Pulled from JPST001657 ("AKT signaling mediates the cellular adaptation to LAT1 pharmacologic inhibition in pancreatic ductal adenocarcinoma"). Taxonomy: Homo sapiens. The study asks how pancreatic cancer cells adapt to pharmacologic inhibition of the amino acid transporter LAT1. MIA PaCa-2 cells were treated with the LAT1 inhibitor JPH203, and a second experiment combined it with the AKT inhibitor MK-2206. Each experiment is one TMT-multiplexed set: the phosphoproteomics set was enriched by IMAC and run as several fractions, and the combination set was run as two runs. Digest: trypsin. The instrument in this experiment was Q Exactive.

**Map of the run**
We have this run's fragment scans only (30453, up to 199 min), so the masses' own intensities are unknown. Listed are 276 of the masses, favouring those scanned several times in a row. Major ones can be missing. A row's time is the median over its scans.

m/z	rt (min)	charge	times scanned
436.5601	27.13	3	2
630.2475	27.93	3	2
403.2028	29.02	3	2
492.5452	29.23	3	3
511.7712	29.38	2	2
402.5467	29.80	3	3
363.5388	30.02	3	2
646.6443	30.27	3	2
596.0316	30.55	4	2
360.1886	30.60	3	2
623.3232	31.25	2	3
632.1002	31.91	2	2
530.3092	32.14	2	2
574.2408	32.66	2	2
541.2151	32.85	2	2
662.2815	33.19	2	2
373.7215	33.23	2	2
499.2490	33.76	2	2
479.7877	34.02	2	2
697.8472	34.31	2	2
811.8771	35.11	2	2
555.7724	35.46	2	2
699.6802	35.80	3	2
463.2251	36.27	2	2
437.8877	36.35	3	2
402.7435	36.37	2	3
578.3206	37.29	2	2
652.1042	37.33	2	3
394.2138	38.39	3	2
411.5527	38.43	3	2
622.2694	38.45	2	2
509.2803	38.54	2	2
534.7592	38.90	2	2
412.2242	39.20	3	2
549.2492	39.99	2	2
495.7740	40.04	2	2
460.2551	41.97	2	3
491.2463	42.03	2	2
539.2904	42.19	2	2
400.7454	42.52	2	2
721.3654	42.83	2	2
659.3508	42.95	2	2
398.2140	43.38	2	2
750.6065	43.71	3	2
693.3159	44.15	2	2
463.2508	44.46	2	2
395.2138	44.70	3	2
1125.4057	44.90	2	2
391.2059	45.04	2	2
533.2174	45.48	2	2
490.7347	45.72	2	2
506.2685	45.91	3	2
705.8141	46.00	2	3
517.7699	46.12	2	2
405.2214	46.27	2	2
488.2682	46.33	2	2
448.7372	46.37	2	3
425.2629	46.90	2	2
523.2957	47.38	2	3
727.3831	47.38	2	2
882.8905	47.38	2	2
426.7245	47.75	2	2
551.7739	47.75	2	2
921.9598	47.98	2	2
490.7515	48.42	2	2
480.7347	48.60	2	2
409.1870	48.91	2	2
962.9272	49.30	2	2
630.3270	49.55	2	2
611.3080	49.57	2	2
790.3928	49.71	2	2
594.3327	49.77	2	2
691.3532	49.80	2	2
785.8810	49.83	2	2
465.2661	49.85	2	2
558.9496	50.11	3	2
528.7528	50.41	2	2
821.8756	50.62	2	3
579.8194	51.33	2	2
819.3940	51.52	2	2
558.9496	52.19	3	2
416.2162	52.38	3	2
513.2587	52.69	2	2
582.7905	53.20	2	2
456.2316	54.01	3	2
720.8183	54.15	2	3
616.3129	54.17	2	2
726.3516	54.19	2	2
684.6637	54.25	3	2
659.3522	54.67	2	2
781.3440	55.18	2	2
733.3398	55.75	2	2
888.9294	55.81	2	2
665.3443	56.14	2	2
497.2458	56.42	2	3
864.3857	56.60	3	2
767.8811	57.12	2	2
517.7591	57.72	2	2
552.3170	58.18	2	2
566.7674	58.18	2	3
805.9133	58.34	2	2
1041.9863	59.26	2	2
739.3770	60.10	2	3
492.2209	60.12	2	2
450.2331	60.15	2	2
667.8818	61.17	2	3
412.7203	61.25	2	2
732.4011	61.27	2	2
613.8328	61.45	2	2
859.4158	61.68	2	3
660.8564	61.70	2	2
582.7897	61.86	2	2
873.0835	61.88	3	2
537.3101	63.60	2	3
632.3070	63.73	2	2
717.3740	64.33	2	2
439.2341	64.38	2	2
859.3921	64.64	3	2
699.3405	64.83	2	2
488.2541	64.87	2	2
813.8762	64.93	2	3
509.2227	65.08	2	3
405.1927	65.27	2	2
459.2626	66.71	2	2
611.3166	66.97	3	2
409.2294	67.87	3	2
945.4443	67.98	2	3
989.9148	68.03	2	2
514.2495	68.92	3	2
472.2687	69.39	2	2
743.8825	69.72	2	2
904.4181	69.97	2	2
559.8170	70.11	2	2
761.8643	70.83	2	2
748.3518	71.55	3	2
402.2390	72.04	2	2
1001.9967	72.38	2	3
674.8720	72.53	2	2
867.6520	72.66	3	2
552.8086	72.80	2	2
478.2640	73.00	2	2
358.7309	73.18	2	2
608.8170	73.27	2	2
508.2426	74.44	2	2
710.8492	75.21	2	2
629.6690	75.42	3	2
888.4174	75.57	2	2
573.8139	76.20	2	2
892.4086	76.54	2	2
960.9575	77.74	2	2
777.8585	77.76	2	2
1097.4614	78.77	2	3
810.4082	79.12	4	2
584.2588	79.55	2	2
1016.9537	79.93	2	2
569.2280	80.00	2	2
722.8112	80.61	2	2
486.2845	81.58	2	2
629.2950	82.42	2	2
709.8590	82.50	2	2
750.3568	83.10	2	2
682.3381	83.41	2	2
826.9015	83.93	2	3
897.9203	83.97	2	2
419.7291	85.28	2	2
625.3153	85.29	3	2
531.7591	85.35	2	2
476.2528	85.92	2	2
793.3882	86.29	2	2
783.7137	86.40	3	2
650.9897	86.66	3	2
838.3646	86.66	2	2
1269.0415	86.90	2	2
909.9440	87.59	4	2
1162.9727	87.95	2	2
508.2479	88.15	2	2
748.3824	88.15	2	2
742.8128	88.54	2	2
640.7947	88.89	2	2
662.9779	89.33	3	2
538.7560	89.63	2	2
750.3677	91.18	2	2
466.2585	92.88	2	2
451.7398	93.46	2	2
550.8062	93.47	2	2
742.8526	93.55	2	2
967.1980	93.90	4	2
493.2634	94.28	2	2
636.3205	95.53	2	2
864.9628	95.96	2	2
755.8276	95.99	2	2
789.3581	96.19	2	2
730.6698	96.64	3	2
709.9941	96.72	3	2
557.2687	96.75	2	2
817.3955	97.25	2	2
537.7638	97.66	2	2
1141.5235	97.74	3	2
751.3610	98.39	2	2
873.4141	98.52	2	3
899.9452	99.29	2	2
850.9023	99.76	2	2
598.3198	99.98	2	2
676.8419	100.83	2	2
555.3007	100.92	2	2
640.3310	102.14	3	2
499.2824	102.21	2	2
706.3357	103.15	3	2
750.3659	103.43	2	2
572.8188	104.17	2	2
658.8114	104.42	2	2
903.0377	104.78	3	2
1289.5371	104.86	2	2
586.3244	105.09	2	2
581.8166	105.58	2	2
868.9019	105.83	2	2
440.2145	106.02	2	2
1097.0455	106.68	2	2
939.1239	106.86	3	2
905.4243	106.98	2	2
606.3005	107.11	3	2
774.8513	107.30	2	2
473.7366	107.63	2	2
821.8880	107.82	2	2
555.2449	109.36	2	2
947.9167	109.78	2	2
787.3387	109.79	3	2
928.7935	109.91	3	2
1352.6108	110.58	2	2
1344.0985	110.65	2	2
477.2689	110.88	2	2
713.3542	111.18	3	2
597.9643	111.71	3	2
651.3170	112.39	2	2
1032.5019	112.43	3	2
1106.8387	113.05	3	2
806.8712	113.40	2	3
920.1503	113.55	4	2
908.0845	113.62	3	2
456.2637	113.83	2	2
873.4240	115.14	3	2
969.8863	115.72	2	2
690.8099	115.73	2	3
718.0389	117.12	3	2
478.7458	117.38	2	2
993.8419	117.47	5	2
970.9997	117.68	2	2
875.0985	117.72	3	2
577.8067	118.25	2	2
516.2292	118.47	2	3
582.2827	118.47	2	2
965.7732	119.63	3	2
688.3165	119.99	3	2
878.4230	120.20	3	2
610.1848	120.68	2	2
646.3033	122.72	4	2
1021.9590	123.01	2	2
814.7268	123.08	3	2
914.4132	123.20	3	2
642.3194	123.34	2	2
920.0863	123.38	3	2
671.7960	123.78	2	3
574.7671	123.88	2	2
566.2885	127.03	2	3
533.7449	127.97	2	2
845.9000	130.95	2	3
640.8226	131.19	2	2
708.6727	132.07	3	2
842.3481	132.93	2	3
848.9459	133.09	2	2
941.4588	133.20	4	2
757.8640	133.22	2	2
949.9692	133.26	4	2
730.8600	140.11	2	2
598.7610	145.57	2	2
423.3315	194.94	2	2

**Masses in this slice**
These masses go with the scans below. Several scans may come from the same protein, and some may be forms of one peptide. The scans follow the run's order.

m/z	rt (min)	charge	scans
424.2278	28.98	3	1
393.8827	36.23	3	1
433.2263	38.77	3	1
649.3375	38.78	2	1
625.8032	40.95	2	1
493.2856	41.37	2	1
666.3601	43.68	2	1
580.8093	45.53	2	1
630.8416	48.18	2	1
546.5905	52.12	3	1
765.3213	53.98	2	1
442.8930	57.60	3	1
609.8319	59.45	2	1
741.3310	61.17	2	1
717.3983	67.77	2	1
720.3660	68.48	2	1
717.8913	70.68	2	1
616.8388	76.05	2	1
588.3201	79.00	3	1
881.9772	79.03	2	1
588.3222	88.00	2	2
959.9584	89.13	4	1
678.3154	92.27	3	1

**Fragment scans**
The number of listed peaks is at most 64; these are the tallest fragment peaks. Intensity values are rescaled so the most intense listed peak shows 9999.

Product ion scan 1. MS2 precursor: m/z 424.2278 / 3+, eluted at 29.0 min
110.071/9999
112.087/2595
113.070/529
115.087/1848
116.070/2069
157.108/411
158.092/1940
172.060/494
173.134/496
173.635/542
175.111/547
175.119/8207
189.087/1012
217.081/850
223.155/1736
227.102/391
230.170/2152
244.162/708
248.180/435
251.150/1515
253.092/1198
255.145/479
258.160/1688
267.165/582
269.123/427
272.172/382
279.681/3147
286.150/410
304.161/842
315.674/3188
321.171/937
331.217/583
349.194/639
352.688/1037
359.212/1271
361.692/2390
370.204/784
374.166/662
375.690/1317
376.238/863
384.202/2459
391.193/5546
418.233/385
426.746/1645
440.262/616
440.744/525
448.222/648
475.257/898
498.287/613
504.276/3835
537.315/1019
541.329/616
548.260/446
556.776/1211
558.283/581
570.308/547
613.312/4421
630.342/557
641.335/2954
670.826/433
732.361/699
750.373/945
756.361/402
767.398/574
Fragment ions: immonium H = 110.07 | immonium R-NH3 = 112.09 | y1-H2O = 157.11 | y1-NH3 = 158.09 | y1 = 175.12 | internal SE-CO = 189.09 | internal SE = 217.08 | internal HI-CO = 223.16 | whole tag = 230.17 | internal HI = 251.15 | internal DH = 253.09 | b2(2+) = 258.16 | y2-H2O = 286.15 | y2 = 304.16 | b3(2+) = 315.67 | y5(2+) = 321.17 | a1 = 331.22 | b1 = 359.21 | y3-NH3 = 374.17 | b4-NH3(2+) = 375.69 | b4(2+) = 384.20 | y3 = 391.19 | b5(2+) = 440.74 | y7-NH3(2+) = 448.22 | b6-H2O(2+) = 475.26 | b2-NH3 = 498.29 | y4 = 504.28 | b3-NH3 = 613.31 | b3 = 630.34 | y5 = 641.34 | b4-NH3 = 750.37 | y6 = 756.36 | b4 = 767.40
Possible sequences: {"(tmt)-ERDHISER": 0.99}
Protein: Splicing regulatory glutamine/lysine-rich protein 1 (SREK1, Q8WXA9)

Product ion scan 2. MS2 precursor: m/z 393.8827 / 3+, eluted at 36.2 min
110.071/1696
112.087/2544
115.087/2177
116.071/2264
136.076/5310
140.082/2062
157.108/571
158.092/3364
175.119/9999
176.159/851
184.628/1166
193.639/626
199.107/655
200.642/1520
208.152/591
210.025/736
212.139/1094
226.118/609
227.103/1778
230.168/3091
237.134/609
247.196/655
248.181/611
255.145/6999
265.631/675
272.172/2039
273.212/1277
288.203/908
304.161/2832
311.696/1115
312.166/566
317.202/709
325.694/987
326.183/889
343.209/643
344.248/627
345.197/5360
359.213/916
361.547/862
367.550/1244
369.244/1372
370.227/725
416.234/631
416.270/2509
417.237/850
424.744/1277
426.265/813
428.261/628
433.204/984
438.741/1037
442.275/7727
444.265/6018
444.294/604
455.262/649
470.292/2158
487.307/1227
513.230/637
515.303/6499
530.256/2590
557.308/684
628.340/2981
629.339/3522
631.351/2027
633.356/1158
Fragment ions: immonium R-NH3 = 112.09 | immonium Y = 136.08 | y1-H2O = 157.11 | y1-NH3 = 158.09 | y1 = 175.12 | b1(2+) = 193.64 | whole tag = 230.17 | y4(2+) = 265.63 | y2 = 304.16 | b3(2+) = 325.69 | y3 = 433.20 | b5(2+) = 438.74 | b2-NH3 = 470.29 | y4-NH3 = 513.23 | y4 = 530.26 | b3-NH3 = 633.36
Possible sequences: {"(tmt)-RTYPEER": 0.99}
Protein: YLP motif-containing protein 1 (YLPM1, P49750)

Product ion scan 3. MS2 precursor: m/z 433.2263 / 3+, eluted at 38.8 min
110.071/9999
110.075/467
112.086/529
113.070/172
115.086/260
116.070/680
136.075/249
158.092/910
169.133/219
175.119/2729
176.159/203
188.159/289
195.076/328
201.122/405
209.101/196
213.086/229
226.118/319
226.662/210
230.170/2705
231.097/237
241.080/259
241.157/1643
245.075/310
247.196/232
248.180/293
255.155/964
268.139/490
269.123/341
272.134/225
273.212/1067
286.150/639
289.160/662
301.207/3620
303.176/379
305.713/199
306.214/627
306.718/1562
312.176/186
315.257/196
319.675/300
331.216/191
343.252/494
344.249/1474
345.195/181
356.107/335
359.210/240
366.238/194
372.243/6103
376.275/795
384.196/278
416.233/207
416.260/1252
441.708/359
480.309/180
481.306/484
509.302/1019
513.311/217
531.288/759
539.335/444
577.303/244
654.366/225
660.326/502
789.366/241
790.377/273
Fragment ions: immonium H = 110.07 | immonium R-NH3 = 112.09 | y1-NH3 = 158.09 | y1 = 175.12 | internal AH = 209.10 | whole tag = 230.17 | internal ED = 245.08 | b3(2+) = 255.16 | a1 = 273.21 | y2-NH3 = 286.15 | b1 = 301.21 | y2 = 303.18 | b4(2+) = 319.68 | a2 = 344.25 | b2 = 372.24 | b5(2+) = 384.20 | y3 = 416.26 | b6(2+) = 441.71 | a3 = 481.31 | b3 = 509.30 | y4 = 531.29 | y5 = 660.33 | y6 = 789.37
Possible sequences: {"(tmt)-AAHEEDLQR": 0.99}
Protein: Rootletin (CROCC, Q5TZA2)

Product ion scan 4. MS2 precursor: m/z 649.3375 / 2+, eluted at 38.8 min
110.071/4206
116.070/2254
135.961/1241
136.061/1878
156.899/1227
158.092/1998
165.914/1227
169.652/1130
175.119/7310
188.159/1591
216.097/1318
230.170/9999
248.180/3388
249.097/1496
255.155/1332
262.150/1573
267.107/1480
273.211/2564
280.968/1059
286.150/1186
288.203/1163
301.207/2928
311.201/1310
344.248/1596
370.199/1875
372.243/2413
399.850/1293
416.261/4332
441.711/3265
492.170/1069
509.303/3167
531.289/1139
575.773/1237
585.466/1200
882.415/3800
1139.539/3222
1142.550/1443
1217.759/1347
Same neutral mass as scan 3, in a different charge state and at about the same time. Recurring here: that scan's b1, b2, b3, b6(2+), y1, y3 and y4.
Fragment ions: immonium H = 110.07 | y1-NH3 = 158.09 | y1 = 175.12 | whole tag = 230.17 | internal HE-H2O = 249.10 | internal HE = 267.11 | a1 = 273.21 | y2-NH3 = 286.15 | b1 = 301.21 | a2 = 344.25 | b2 = 372.24 | y3 = 416.26 | b6(2+) = 441.71 | b3 = 509.30 | y4 = 531.29 | b6 = 882.42
Possible sequences: {"(tmt)-AAHEEDLQR": 0.99}
Protein: Rootletin (CROCC, Q5TZA2)

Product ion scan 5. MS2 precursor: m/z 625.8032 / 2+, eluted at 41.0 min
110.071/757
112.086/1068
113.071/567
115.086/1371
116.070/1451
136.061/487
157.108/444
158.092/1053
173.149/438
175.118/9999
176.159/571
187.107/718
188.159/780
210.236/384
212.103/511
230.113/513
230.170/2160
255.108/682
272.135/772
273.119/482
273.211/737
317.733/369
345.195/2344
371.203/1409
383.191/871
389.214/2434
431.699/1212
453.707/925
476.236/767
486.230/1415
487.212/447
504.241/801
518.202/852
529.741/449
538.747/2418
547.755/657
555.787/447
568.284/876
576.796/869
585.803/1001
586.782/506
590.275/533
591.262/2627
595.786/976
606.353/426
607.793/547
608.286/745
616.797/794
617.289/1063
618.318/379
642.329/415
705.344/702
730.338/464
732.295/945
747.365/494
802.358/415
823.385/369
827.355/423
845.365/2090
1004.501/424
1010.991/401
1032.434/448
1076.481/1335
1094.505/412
Fragment ions: immonium R-NH3 = 112.09 | y1-H2O = 157.11 | y1-NH3 = 158.09 | y1 = 175.12 | whole tag = 230.17 | y2-H2O = 272.14 | y2-NH3 = 273.12 | b1 = 345.20 | y3-H2O = 371.20 | y3 = 389.21 | b5(2+) = 431.70 | y7(2+) = 453.71 | b2 = 476.24 | y4-H2O = 486.23 | y4-NH3 = 487.21 | y4 = 504.24 | internal MDRD = 518.20 | b7-H2O(2+) = 529.74 | b7(2+) = 538.75 | b3 = 591.26 | precursor-H2O(2+) = 616.80 | precursor-NH3(2+) = 617.29 | y5-H2O = 642.33 | b4-NH3 = 730.34 | b4 = 747.37 | b5-NH3 = 845.37 | b7 = 1076.48
Possible sequences: {"(tmt)-DMDRDVDR": 0.98}
Protein: YLP motif-containing protein 1 (YLPM1, P49750)

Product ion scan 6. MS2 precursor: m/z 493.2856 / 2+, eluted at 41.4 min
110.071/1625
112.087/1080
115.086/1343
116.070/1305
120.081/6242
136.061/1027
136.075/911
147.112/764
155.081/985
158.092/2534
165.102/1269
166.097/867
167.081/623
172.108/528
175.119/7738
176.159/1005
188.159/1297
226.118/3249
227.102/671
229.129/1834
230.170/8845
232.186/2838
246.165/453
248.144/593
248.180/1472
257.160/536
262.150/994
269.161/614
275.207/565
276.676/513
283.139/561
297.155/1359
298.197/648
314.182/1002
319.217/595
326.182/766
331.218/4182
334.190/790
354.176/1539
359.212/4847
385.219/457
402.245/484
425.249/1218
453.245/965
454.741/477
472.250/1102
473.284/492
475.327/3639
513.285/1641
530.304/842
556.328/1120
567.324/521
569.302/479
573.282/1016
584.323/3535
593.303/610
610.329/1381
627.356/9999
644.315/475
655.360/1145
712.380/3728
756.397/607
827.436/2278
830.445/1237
Fragment ions: immonium R-NH3 = 112.09 | internal PG = 155.08 | y1-NH3 = 158.09 | y1 = 175.12 | internal PGA = 226.12 | whole tag = 230.17 | y2-NH3 = 257.16 | internal PGAA = 297.16 | y7(2+) = 314.18 | a1 = 331.22 | internal PGAAG = 354.18 | b1 = 359.21 | y4-NH3 = 385.22 | y4 = 402.25 | internal PGAAGV = 453.25 | y5 = 473.28 | b3 = 513.29 | y6 = 530.30 | a4 = 556.33 | b4 = 584.32 | y7-NH3 = 610.33 | y7 = 627.36 | b5 = 655.36 | b6 = 712.38
Possible sequences: {"(tmt)-EPGAAGVR": 0.99}
Protein: Nucleolar complex protein 4 homolog (NOC4L, Q9BVI4)

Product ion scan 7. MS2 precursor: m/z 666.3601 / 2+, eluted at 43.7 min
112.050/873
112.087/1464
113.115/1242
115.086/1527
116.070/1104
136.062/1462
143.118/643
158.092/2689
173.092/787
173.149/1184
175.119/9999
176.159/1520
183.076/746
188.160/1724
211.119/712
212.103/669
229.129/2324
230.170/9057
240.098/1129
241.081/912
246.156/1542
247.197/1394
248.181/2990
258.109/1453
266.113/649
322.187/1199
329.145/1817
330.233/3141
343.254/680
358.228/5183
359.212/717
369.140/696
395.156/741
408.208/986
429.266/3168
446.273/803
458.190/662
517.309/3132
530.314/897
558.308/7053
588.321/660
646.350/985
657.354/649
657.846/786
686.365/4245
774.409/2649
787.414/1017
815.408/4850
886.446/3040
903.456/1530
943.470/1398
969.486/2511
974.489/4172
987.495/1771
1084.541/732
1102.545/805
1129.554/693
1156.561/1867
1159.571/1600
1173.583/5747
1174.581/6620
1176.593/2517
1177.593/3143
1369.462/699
Fragment ions: immonium R-NH3 = 112.09 | y1-NH3 = 158.09 | internal AT = 173.09 | y1 = 175.12 | y2-NH3 = 229.13 | whole tag = 230.17 | internal EQ-H2O = 240.10 | y2 = 246.16 | internal EQ = 258.11 | internal AEQ = 329.15 | a1 = 330.23 | b1 = 358.23 | b2 = 429.27 | y4 = 446.27 | internal AEQE = 458.19 | y5 = 517.31 | a3 = 530.31 | b3 = 558.31 | y6 = 646.35 | precursor-H2O(2+) = 657.35 | precursor-NH3(2+) = 657.85 | b4 = 686.37 | y7 = 774.41 | a5 = 787.41 | b5 = 815.41 | b6 = 886.45 | y8 = 903.46 | b7-H2O = 969.49 | y9 = 974.49 | b7 = 987.50
Possible sequences: {"(tmt)-QAEQEATVAR": 0.99}
Protein: Rootletin (CROCC, Q5TZA2)

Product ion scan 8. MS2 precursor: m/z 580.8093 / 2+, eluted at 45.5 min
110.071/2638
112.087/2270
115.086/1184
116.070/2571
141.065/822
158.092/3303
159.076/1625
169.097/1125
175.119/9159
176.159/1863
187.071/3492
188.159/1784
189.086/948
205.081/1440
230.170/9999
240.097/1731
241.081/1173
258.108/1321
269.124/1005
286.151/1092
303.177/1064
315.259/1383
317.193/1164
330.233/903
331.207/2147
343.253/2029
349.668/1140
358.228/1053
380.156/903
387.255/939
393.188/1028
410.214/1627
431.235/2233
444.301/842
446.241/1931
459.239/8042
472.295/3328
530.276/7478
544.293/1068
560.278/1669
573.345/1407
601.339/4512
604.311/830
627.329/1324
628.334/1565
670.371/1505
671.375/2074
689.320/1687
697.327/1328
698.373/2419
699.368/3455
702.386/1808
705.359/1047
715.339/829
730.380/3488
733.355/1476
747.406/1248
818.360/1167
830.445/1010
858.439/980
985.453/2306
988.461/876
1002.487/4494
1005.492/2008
Fragment ions: immonium R-NH3 = 112.09 | y1-NH3 = 158.09 | y1 = 175.12 | whole tag = 230.17 | y2-NH3 = 286.15 | y2 = 303.18 | a1 = 315.26 | b1 = 343.25 | y3 = 431.24 | a2 = 444.30 | b2 = 472.30 | y4 = 560.28 | a3 = 573.35 | b3 = 601.34 | y5 = 689.32 | a4 = 702.39 | b4 = 730.38 | y6 = 818.36 | a5 = 830.45 | b5 = 858.44
Possible sequences: {"(tmt)-LEEEQQR": 0.99}
Protein: Rootletin (CROCC, Q5TZA2) (or a close relative)

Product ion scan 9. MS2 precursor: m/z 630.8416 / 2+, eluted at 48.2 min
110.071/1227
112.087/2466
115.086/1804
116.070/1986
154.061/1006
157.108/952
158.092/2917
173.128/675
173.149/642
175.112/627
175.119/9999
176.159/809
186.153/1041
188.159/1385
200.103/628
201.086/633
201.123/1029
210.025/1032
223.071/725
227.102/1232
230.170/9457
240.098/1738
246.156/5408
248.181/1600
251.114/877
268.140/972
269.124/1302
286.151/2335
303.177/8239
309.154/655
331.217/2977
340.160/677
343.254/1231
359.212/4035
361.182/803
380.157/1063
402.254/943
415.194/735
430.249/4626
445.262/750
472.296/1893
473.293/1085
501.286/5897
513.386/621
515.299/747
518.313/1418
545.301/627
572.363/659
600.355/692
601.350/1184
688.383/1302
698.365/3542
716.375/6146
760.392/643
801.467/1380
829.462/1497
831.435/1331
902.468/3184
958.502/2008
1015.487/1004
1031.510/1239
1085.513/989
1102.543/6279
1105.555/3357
Fragment ions: immonium R-NH3 = 112.09 | y1-H2O = 157.11 | y1-NH3 = 158.09 | internal SI-CO = 173.13 | y1 = 175.12 | internal AQ = 200.10 | internal SI = 201.12 | whole tag = 230.17 | y2-NH3 = 286.15 | y2 = 303.18 | a1 = 331.22 | b1 = 359.21 | a2 = 402.25 | y3-NH3 = 415.19 | b2 = 430.25 | a3 = 473.29 | b3 = 501.29 | y4 = 545.30 | a5 = 688.38 | b5-H2O = 698.37 | b5 = 716.38 | y6 = 760.39 | a6 = 801.47 | b6 = 829.46 | y7 = 831.44 | y8 = 902.47 | b7 = 958.50
Possible sequences: {"(tmt)-EAAQSIEQR": 0.99}
Protein: DENN domain-containing protein 5B (DENND5B, Q6ZUT9)

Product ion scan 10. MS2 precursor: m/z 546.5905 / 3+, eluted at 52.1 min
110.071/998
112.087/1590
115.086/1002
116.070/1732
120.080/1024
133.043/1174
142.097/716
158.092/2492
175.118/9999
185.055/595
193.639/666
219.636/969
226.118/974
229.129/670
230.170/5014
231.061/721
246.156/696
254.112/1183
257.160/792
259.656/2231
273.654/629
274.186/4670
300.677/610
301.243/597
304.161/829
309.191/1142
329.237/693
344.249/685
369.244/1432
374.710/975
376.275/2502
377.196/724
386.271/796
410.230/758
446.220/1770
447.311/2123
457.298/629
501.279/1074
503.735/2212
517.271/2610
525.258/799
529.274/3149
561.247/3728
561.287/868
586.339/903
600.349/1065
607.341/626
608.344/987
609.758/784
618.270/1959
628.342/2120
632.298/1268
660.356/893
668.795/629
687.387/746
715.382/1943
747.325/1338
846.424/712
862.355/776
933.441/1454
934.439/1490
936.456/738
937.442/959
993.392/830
Fragment ions: immonium R-NH3 = 112.09 | immonium C(cam) = 133.04 | y1-NH3 = 158.09 | y1 = 175.12 | b1(2+) = 193.64 | whole tag = 230.17 | internal DD = 231.06 | y2-NH3 = 257.16 | b2(2+) = 273.65 | y2 = 274.19 | b1 = 386.27 | b5(2+) = 446.22 | b6(2+) = 503.74 | y4 = 517.27 | b2-NH3 = 529.27 | b7(2+) = 561.25 | b8-NH3(2+) = 609.76 | b8(2+) = 618.27 | b3-NH3 = 628.34 | y5 = 632.30 | y6 = 747.33 | y7 = 862.36 | y8 = 993.39
Possible sequences: {"(tmt)-RC(cam)VMDDDNEVR": 0.99}
Protein: Coatomer subunit gamma-1 (COPG1, Q9Y678)

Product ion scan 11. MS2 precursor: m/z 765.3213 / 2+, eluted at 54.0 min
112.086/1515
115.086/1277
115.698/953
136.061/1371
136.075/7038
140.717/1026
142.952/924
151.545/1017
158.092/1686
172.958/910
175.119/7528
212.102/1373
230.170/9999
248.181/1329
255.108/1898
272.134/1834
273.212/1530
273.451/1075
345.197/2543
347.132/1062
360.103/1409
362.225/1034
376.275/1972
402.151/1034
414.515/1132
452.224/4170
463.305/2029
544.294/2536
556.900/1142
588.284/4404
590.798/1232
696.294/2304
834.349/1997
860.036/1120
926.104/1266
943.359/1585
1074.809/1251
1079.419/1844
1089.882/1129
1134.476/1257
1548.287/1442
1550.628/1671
Fragment ions: immonium R-NH3 = 112.09 | immonium Y = 136.08 | y1-NH3 = 158.09 | y1 = 175.12 | whole tag = 230.17 | y2-NH3 = 272.13 | b1 = 345.20 | internal DED = 360.10 | y3 = 452.22 | b3 = 588.28 | y5 = 696.29 | b5 = 834.35
Possible sequences: {"(tmt)-DQDMDEDYNR": 0.98}
Protein: YLP motif-containing protein 1 (YLPM1, P49750)

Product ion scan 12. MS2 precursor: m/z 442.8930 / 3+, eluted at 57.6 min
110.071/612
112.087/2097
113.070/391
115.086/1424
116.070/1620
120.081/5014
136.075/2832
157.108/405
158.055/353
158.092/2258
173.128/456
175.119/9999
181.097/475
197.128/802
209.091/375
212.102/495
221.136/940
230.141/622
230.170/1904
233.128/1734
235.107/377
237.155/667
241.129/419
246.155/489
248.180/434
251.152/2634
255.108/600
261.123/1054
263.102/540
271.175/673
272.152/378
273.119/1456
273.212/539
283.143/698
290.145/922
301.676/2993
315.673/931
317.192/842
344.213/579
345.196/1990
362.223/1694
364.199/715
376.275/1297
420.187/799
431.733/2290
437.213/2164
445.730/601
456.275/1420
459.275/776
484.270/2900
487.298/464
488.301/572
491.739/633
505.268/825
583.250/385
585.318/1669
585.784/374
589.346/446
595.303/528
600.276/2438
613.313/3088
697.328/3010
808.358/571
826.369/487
Fragment ions: immonium R-NH3 = 112.09 | immonium F = 120.08 | immonium Y = 136.08 | y1-H2O = 157.11 | y1-NH3 = 158.09 | y1 = 175.12 | whole tag = 230.17 | internal PY-CO = 233.13 | internal FD-CO = 235.11 | b2(2+) = 251.15 | internal PY = 261.12 | internal FD = 263.10 | y2-NH3 = 273.12 | y2 = 290.15 | b3(2+) = 315.67 | b1 = 345.20 | b4(2+) = 364.20 | y3-NH3 = 420.19 | y3 = 437.21 | b5(2+) = 445.73 | b2-NH3 = 484.27 | y7(2+) = 491.74 | y4-NH3 = 583.25 | y4 = 600.28 | b3-NH3 = 613.31 | y5 = 697.33 | y6-H2O = 808.36 | y6 = 826.37
Possible sequences: {"(tmt)-DREPYFDR": 0.99}
Protein: YLP motif-containing protein 1 (YLPM1, P49750)

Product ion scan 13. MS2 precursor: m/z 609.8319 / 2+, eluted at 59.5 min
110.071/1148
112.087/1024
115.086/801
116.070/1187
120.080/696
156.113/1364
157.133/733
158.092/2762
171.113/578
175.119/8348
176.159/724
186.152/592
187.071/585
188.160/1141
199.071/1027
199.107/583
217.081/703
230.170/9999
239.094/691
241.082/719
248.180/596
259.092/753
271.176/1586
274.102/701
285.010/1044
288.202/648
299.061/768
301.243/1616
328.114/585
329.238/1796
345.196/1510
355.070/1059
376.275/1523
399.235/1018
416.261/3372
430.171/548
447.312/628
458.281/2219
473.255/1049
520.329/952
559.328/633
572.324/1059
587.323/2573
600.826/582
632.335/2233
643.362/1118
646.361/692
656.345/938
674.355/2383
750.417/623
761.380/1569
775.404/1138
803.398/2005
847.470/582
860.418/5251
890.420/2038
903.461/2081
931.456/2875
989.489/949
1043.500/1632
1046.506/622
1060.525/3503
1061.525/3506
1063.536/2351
Fragment ions: immonium R-NH3 = 112.09 | y1-NH3 = 158.09 | y1 = 175.12 | internal EG = 187.07 | internal ES-H2O = 199.07 | internal ES = 217.08 | whole tag = 230.17 | internal EE-H2O = 241.08 | internal EE = 259.09 | y2-NH3 = 271.18 | internal SEG = 274.10 | y2 = 288.20 | a1 = 301.24 | b1 = 329.24 | y4-NH3 = 399.24 | y4 = 416.26 | b2 = 458.28 | a3 = 559.33 | b3 = 587.32 | precursor-H2O(2+) = 600.83 | y6 = 632.34 | a4 = 646.36 | b4-H2O = 656.35 | b4 = 674.36 | y7 = 761.38 | a5 = 775.40 | b5 = 803.40 | b6 = 860.42 | y8 = 890.42 | a7 = 903.46 | b7 = 931.46
Possible sequences: {"(tmt)-VEESEGALR": 0.99}
Protein: Rootletin (CROCC, Q5TZA2)

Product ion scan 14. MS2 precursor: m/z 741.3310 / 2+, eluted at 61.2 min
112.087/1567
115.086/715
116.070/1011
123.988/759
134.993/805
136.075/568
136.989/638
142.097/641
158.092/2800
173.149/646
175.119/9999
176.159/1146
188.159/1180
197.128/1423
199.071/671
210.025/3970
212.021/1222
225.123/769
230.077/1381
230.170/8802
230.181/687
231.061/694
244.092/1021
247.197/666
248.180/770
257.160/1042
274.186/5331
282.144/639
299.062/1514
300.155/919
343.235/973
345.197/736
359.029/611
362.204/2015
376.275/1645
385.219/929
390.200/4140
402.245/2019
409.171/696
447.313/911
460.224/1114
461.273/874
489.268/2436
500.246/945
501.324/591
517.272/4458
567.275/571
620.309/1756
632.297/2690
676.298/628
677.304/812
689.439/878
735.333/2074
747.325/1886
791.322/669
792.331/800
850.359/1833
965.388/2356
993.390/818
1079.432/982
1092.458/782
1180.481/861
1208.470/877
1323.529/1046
Against scan 10, this peptide measures about 156.10 Da lighter. Shared peaks include scan 10's y1, y2, y4, y5, y6 and y8.
Fragment ions: immonium R-NH3 = 112.09 | y1-NH3 = 158.09 | y1 = 175.12 | internal DN = 230.08 | whole tag = 230.17 | internal DD = 231.06 | internal NE = 244.09 | y2-NH3 = 257.16 | y2 = 274.19 | a1 = 362.20 | y3-H2O = 385.22 | b1 = 390.20 | a2 = 461.27 | b2 = 489.27 | y4-NH3 = 500.25 | y4 = 517.27 | b3 = 620.31 | y5 = 632.30 | b4 = 735.33 | y6 = 747.33 | b5 = 850.36 | b6 = 965.39 | y8 = 993.39 | b7 = 1079.43 | y9 = 1092.46 | a8 = 1180.48 | b8 = 1208.47
Possible sequences: {"(tmt)-C(cam)VMDDDNEVR": 0.99}
Protein: Coatomer subunit gamma-1 (COPG1, Q9Y678)

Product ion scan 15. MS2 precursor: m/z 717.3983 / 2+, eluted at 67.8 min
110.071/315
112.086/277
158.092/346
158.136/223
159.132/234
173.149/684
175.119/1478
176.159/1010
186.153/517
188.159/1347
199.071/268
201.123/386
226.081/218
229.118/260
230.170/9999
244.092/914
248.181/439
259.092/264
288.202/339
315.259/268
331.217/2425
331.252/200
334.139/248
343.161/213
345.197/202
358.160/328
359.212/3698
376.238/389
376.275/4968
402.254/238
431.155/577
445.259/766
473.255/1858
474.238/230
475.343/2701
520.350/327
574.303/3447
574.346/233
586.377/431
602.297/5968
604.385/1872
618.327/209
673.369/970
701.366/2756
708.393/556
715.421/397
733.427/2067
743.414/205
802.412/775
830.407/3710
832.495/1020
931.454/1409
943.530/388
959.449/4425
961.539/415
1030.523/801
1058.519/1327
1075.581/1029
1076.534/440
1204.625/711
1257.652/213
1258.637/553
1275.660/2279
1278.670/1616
Fragment ions: internal EV-CO = 201.12 | internal NE-H2O = 226.08 | internal EV = 229.12 | whole tag = 230.17 | internal NE = 244.09 | internal EE = 259.09 | a1 = 331.22 | internal NEV = 343.16 | internal EVE = 358.16 | b1 = 359.21 | y1 = 376.28 | a2 = 445.26 | b2 = 473.26 | y2 = 475.34 | a3 = 574.30 | y3-H2O = 586.38 | b3 = 602.30 | y3 = 604.39 | a4 = 673.37 | b4 = 701.37 | precursor-H2O(2+) = 708.39 | y4-H2O = 715.42 | y4 = 733.43 | a5 = 802.41 | b5 = 830.41 | y5 = 832.50 | a6 = 931.45 | y6-H2O = 943.53 | b6 = 959.45 | y6 = 961.54 | a7 = 1030.52 | b7 = 1058.52 | y7 = 1075.58
Possible sequences: {"(tmt)-ENEVEEVK(tmt)": 0.99}
Protein: SERPINE1 mRNA-binding protein 1 (SERBP1, Q8NC51)

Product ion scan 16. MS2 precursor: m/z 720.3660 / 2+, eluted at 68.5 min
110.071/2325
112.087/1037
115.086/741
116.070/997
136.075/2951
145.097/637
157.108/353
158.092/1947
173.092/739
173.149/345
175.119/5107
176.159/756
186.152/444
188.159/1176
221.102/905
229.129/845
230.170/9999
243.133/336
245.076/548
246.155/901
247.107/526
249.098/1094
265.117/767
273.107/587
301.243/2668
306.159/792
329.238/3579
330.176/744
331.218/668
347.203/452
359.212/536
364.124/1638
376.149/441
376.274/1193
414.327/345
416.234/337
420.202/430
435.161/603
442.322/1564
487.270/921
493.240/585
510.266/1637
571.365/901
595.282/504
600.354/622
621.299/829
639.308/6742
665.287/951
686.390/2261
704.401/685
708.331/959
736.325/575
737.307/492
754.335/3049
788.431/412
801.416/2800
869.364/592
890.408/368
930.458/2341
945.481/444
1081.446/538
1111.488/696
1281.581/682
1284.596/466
Fragment ions: immonium R-NH3 = 112.09 | immonium Y = 136.08 | internal TA-CO = 145.10 | y1-H2O = 157.11 | y1-NH3 = 158.09 | internal TA = 173.09 | y1 = 175.12 | y2-NH3 = 229.13 | whole tag = 230.17 | internal IE = 243.13 | internal ED = 245.08 | y2 = 246.16 | internal YT-H2O = 247.11 | internal YT = 265.12 | a1 = 301.24 | b1 = 329.24 | y3-NH3 = 330.18 | y3 = 347.20 | a2 = 414.33 | b2 = 442.32 | y4-NH3 = 493.24 | y4 = 510.27 | b3 = 571.37 | y5-H2O = 621.30 | y5 = 639.31 | b4 = 686.39 | y6-H2O = 736.33 | y6-NH3 = 737.31 | y6 = 754.34 | b5 = 801.42 | y7 = 869.36 | b6 = 930.46 | y9 = 1111.49
Possible sequences: {"(tmt)-VIEDN(deam)EYTAR": 0.99}
Protein: Tyrosine-protein kinase Lyn (LYN, P07948) (or a close relative)

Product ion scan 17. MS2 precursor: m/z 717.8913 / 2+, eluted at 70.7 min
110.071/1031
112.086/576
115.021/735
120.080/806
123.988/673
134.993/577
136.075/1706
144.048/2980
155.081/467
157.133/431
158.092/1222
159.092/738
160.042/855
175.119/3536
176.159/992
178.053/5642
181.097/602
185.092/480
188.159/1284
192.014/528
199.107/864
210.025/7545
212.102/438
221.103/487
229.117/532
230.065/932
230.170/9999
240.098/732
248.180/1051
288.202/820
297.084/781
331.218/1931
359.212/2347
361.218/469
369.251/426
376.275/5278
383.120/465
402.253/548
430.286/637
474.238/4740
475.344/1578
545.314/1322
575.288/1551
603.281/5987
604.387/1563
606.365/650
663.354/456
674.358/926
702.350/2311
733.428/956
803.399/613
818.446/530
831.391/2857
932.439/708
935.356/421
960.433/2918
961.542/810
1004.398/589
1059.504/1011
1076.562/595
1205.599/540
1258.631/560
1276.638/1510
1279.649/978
Compared with scan 15, the neutral mass is about 0.99 Da heavier. Recurring here: scan 15's b1, y1, y2, y3, y4 and y6. Shifted by that mass: scan 15's b2 to 474.24, b3 to 603.28, b4 to 702.35, b5 to 831.39, b6 to 960.43.
Fragment ions: whole tag = 230.17 | a1 = 331.22 | b1 = 359.21 | y1 = 376.28 | b2 = 474.24 | y2 = 475.34 | a3 = 575.29 | b3 = 603.28 | y3 = 604.39 | a4 = 674.36 | b4 = 702.35 | y4 = 733.43 | a5 = 803.40 | b5 = 831.39 | a6 = 932.44 | b6 = 960.43 | y6 = 961.54 | b7 = 1059.50 | y7 = 1076.56
Possible sequences: {"(tmt)-EN(deam)EVEEVK(tmt)": 0.99}
Protein: SERPINE1 mRNA-binding protein 1 (SERBP1, Q8NC51)

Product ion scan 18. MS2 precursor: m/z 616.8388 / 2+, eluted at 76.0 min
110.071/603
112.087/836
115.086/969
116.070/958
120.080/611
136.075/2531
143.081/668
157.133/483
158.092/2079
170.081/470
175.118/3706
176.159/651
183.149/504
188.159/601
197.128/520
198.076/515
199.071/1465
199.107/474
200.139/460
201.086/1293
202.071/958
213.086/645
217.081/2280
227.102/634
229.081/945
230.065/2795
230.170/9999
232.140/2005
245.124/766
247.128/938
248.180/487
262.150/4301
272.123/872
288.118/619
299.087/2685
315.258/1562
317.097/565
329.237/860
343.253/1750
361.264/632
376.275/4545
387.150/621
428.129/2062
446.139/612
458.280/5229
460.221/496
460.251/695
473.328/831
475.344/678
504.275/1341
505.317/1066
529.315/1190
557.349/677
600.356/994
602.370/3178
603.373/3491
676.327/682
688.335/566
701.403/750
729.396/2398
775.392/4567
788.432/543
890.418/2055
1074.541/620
Fragment ions: immonium R-NH3 = 112.09 | y1-NH3 = 158.09 | y1 = 175.12 | whole tag = 230.17 | y2-NH3 = 245.12 | y2 = 262.15 | internal AAE = 272.12 | a1 = 315.26 | b1 = 343.25 | internal N(deam)AAE = 387.15 | b2 = 458.28 | y4 = 504.28 | b3 = 529.32 | b4 = 600.36 | a5 = 701.40 | b5 = 729.40 | y7 = 775.39 | y8 = 890.42
Possible sequences: {"(tmt)-IN(deam)AAEIESR": 0.99}
Protein: Tyrosine-protein phosphatase non-receptor type 11 (PTPN11, Q06124)

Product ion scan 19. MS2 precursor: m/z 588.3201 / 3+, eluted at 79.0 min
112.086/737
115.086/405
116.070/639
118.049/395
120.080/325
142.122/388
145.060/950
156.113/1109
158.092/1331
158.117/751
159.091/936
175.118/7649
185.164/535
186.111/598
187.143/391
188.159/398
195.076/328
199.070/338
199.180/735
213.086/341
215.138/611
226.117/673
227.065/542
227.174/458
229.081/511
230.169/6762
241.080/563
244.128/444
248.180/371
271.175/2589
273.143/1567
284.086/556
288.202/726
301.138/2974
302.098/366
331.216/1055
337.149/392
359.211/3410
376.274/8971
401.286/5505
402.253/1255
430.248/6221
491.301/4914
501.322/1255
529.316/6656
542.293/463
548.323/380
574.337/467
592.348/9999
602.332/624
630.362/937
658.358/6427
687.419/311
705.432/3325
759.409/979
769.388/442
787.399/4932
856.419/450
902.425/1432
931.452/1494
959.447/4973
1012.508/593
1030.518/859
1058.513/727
Fragment ions: internal IT-CO = 187.14 | internal IT = 215.14 | whole tag = 230.17 | internal EN(deam)G-H2O = 284.09 | internal EN(deam)G = 302.10 | a1 = 331.22 | b1 = 359.21 | y1 = 376.27 | a2 = 402.25 | b2 = 430.25 | y2 = 491.30 | a3 = 501.32 | b3 = 529.32 | y3-H2O = 574.34 | y3 = 592.35 | a4 = 630.36 | b4 = 658.36 | y4-H2O = 687.42 | y4 = 705.43 | a5 = 759.41 | b5-H2O = 769.39 | b5 = 787.40 | b6 = 902.43 | a7 = 931.45 | b7 = 959.45 | a8 = 1030.52 | b8 = 1058.51
Possible sequences: {"(tmt)-EAVEEN(deam)GVITDK(tmt)": 0.99}
Protein: Lymphokine-activated killer T-cell-originated protein kinase (PBK, Q96KB5)

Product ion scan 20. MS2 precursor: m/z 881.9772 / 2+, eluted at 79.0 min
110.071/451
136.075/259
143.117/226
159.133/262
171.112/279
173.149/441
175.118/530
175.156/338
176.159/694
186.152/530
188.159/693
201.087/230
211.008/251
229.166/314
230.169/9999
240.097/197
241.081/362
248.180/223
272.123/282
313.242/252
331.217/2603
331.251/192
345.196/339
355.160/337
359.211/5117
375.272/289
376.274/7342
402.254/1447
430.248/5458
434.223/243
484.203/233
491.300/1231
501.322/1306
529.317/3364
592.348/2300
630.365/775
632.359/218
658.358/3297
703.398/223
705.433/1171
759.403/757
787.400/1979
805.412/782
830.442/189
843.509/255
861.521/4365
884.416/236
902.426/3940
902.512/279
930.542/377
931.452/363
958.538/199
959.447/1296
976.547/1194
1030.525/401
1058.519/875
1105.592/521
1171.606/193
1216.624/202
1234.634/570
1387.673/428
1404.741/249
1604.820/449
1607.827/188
The same neutral mass as scan 19, in a different charge state and at about the same time. Recurring here: scan 19's b5, b6, b7, b8, y1, y2, y3 and y4.
Fragment ions: internal AV-CO = 143.12 | internal AV = 171.11 | whole tag = 230.17 | internal N(deam)GV = 272.12 | a1 = 331.22 | b1 = 359.21 | y1 = 376.27 | a2 = 402.25 | b2 = 430.25 | y2 = 491.30 | a3 = 501.32 | b3 = 529.32 | y3 = 592.35 | a4 = 630.37 | b4 = 658.36 | y4 = 705.43 | a5 = 759.40 | b5 = 787.40 | y6-H2O = 843.51 | y6 = 861.52 | b6-H2O = 884.42 | b6 = 902.43 | a7 = 931.45 | y7-H2O = 958.54 | b7 = 959.45 | y7 = 976.55 | a8 = 1030.53 | b8 = 1058.52 | y8 = 1105.59 | b9 = 1171.61 | y9-H2O = 1216.62 | y9 = 1234.63 | b11 = 1387.67 | y11 = 1404.74
Possible sequences: {"(tmt)-EAVEEN(deam)GVITDK(tmt)": 0.99}
Protein: Lymphokine-activated killer T-cell-originated protein kinase (PBK, Q96KB5)

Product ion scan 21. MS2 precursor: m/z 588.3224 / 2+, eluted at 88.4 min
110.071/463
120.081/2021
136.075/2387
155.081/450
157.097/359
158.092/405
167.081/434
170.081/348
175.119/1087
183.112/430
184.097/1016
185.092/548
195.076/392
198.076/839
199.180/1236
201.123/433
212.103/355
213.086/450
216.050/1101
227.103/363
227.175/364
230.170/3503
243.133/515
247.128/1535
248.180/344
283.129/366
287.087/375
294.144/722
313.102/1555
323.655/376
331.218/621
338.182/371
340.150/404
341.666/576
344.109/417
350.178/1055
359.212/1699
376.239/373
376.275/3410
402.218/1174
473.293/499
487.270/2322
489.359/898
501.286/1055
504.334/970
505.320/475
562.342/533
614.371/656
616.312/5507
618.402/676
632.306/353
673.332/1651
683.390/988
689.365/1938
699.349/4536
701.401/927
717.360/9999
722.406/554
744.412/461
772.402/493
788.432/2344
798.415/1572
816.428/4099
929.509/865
Fragment ions: internal TV-H2O = 183.11 | internal LL-CO = 199.18 | internal TV = 201.12 | internal LL = 227.18 | whole tag = 230.17 | y2 = 247.13 | a1 = 331.22 | b1 = 359.21 | b2 = 487.27 | b3 = 616.31 | y6 = 689.37 | b4-H2O = 699.35 | b4 = 717.36 | a5 = 788.43 | b5-H2O = 798.42 | b5 = 816.43 | b6 = 929.51
Possible sequences: {"(tmt)-EQETVLLD": 0.98}
Protein: Zinc finger and BTB domain-containing protein 2 (ZBTB2, Q8N680)

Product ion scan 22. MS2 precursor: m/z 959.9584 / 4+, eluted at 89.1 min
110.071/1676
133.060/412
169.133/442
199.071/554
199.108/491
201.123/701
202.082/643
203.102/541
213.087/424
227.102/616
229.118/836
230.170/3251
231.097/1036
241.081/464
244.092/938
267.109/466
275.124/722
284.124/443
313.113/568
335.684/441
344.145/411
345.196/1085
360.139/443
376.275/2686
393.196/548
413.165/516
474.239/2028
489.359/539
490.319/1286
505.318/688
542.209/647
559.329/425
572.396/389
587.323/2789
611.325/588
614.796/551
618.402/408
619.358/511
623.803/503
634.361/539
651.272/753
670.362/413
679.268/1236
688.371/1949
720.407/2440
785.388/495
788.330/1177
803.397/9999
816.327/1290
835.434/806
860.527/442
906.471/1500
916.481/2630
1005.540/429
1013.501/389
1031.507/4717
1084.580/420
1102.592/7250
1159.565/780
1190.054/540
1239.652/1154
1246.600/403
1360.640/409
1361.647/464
Fragment ions: immonium H = 110.07 | internal TP = 199.11 | internal VT = 201.12 | internal SN = 202.08 | internal TE-CO = 203.10 | internal TE-H2O = 213.09 | internal PE = 227.10 | internal DL = 229.12 | whole tag = 230.17 | internal TE = 231.10 | internal DQ = 244.09 | internal EH = 267.11 | internal HH = 275.12 | internal PEG = 284.12 | internal DLD = 344.15 | b1 = 345.20 | internal TEE = 360.14 | y1 = 376.28 | internal PEGE = 413.17 | b2 = 474.24 | y2 = 490.32 | internal PEGEE = 542.21 | a3 = 559.33 | b3 = 587.32 | y9-H2O(2+) = 611.33 | y3 = 619.36 | b4-H2O = 670.36 | internal PEGEEH = 679.27 | b4 = 688.37 | y4 = 720.41 | b5-H2O = 785.39 | b5 = 803.40 | y5 = 835.43 | y6 = 906.47 | b6 = 916.48 | y7 = 1005.54 | b7-H2O = 1013.50 | b7 = 1031.51 | y8-H2O = 1084.58 | y8 = 1102.59 | b8 = 1159.57 | y9 = 1239.65 | b9 = 1246.60 | b10 = 1360.64 | b10 isotope = 1361.65
Possible sequences: {"(tmt)-DELTDLDQSNVTEETPEGEEHHPVADTENK(tmt)": 0.99}
Protein: a variant or close relative of SERPINE1 mRNA-binding protein 1 (SERBP1, Q8NC51)

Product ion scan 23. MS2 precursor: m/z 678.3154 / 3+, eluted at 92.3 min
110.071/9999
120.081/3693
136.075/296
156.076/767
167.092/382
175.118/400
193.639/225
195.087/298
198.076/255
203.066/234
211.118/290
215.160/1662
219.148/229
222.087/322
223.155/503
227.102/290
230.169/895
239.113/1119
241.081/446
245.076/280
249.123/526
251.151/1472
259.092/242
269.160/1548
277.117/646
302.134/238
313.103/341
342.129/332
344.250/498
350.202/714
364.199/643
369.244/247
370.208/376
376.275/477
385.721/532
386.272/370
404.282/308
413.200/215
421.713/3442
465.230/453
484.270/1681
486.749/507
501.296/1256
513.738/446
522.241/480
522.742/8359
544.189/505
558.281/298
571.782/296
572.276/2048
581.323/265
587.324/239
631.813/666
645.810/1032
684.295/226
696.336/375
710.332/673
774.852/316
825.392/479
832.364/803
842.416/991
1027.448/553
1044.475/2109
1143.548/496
Fragment ions: immonium H = 110.07 | immonium F = 120.08 | b1(2+) = 193.64 | internal DS = 203.07 | internal TH-CO = 211.12 | internal PE = 227.10 | whole tag = 230.17 | internal TH = 239.11 | internal EE-H2O = 241.08 | internal ED = 245.08 | internal FE-CO = 249.12 | b2(2+) = 251.15 | internal EE = 259.09 | y2 = 269.16 | internal FE = 277.12 | internal SDV = 302.13 | internal DPE = 342.13 | b4(2+) = 364.20 | y3 = 370.21 | b1 = 386.27 | b5-NH3(2+) = 413.20 | b5(2+) = 421.71 | b6(2+) = 465.23 | b2-NH3 = 484.27 | b2 = 501.30 | b7-H2O(2+) = 513.74 | b7(2+) = 522.74 | internal PEDSD = 544.19 | b8(2+) = 572.28 | b3-NH3 = 581.32 | b9(2+) = 645.81 | b10(2+) = 710.33 | b11(2+) = 774.85 | b5-NH3 = 825.39 | b12(2+) = 832.36 | b5 = 842.42 | b7-NH3 = 1027.45 | b7 = 1044.48 | b8 = 1143.55
Possible sequences: {"(tmt)-RDPEDSDVFEEDTHL": 0.99}
Protein: Podocalyxin-like protein 2 (PODXL2, Q9NZ53)

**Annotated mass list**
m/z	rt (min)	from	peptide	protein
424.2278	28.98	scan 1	(tmt)-ERDHISER	SREK1
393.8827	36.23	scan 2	(tmt)-RTYPEER	YLPM1
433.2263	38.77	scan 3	(tmt)-AAHEEDLQR	CROCC
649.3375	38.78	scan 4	(tmt)-AAHEEDLQR	CROCC
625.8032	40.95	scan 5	(tmt)-DMDRDVDR	YLPM1
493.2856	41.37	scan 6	(tmt)-EPGAAGVR	NOC4L
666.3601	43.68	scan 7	(tmt)-QAEQEATVAR	CROCC
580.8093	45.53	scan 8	(tmt)-LEEEQQR	CROCC (or a close relative)
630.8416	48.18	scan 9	(tmt)-EAAQSIEQR	DENND5B
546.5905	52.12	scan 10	(tmt)-RC(cam)VMDDDNEVR	COPG1
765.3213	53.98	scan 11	(tmt)-DQDMDEDYNR	YLPM1
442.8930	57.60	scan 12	(tmt)-DREPYFDR	YLPM1
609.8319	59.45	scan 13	(tmt)-VEESEGALR	CROCC
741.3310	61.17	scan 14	(tmt)-C(cam)VMDDDNEVR	COPG1
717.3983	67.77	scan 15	(tmt)-ENEVEEVK(tmt)	SERBP1
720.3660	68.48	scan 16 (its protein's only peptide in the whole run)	(tmt)-VIEDN(deam)EYTAR	LYN (or a close relative) (rests on one peptide)
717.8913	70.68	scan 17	(tmt)-EN(deam)EVEEVK(tmt)	SERBP1
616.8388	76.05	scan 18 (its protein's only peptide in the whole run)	(tmt)-IN(deam)AAEIESR	PTPN11 (rests on one peptide)
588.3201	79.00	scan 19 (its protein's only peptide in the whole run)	(tmt)-EAVEEN(deam)GVITDK(tmt)	PBK (rests on one peptide)
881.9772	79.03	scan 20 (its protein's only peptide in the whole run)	(tmt)-EAVEEN(deam)GVITDK(tmt)	PBK (rests on one peptide)
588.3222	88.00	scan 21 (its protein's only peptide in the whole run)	(tmt)-EQETVLLD	ZBTB2 (rests on one peptide)
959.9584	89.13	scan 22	(tmt)-DELTDLDQSNVTEETPEGEEHHPVADTENK(tmt)	a variant or close relative of SERBP1
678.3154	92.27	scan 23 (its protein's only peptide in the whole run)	(tmt)-RDPEDSDVFEEDTHL	PODXL2 (rests on one peptide)

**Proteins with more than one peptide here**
- Scans 2, 5, 11 and 12: 4 peptides of YLP motif-containing protein 1 (YLPM1, P49750). These scans cover residues 1271-1280, 1285-1292, 1691-1698 and 1786-1792 of its 2146 residues.
- Scans 3, 4, 7, 8 and 13: 4 peptides of Rootletin (CROCC, Q5TZA2). These scans cover residues 222-228, 775-784, 989-997 and 1717-1725 of its 2017 residues. 1 of the peptides could also come from a close relative.
- Scans 10 and 14: 2 peptides of Coatomer subunit gamma-1 (COPG1, Q9Y678). These scans cover residues 515-525 of its 874 residues.
- Scans 15, 17 and 22: 2 peptides of SERPINE1 mRNA-binding protein 1 (SERBP1, Q8NC51) or of its close relatives.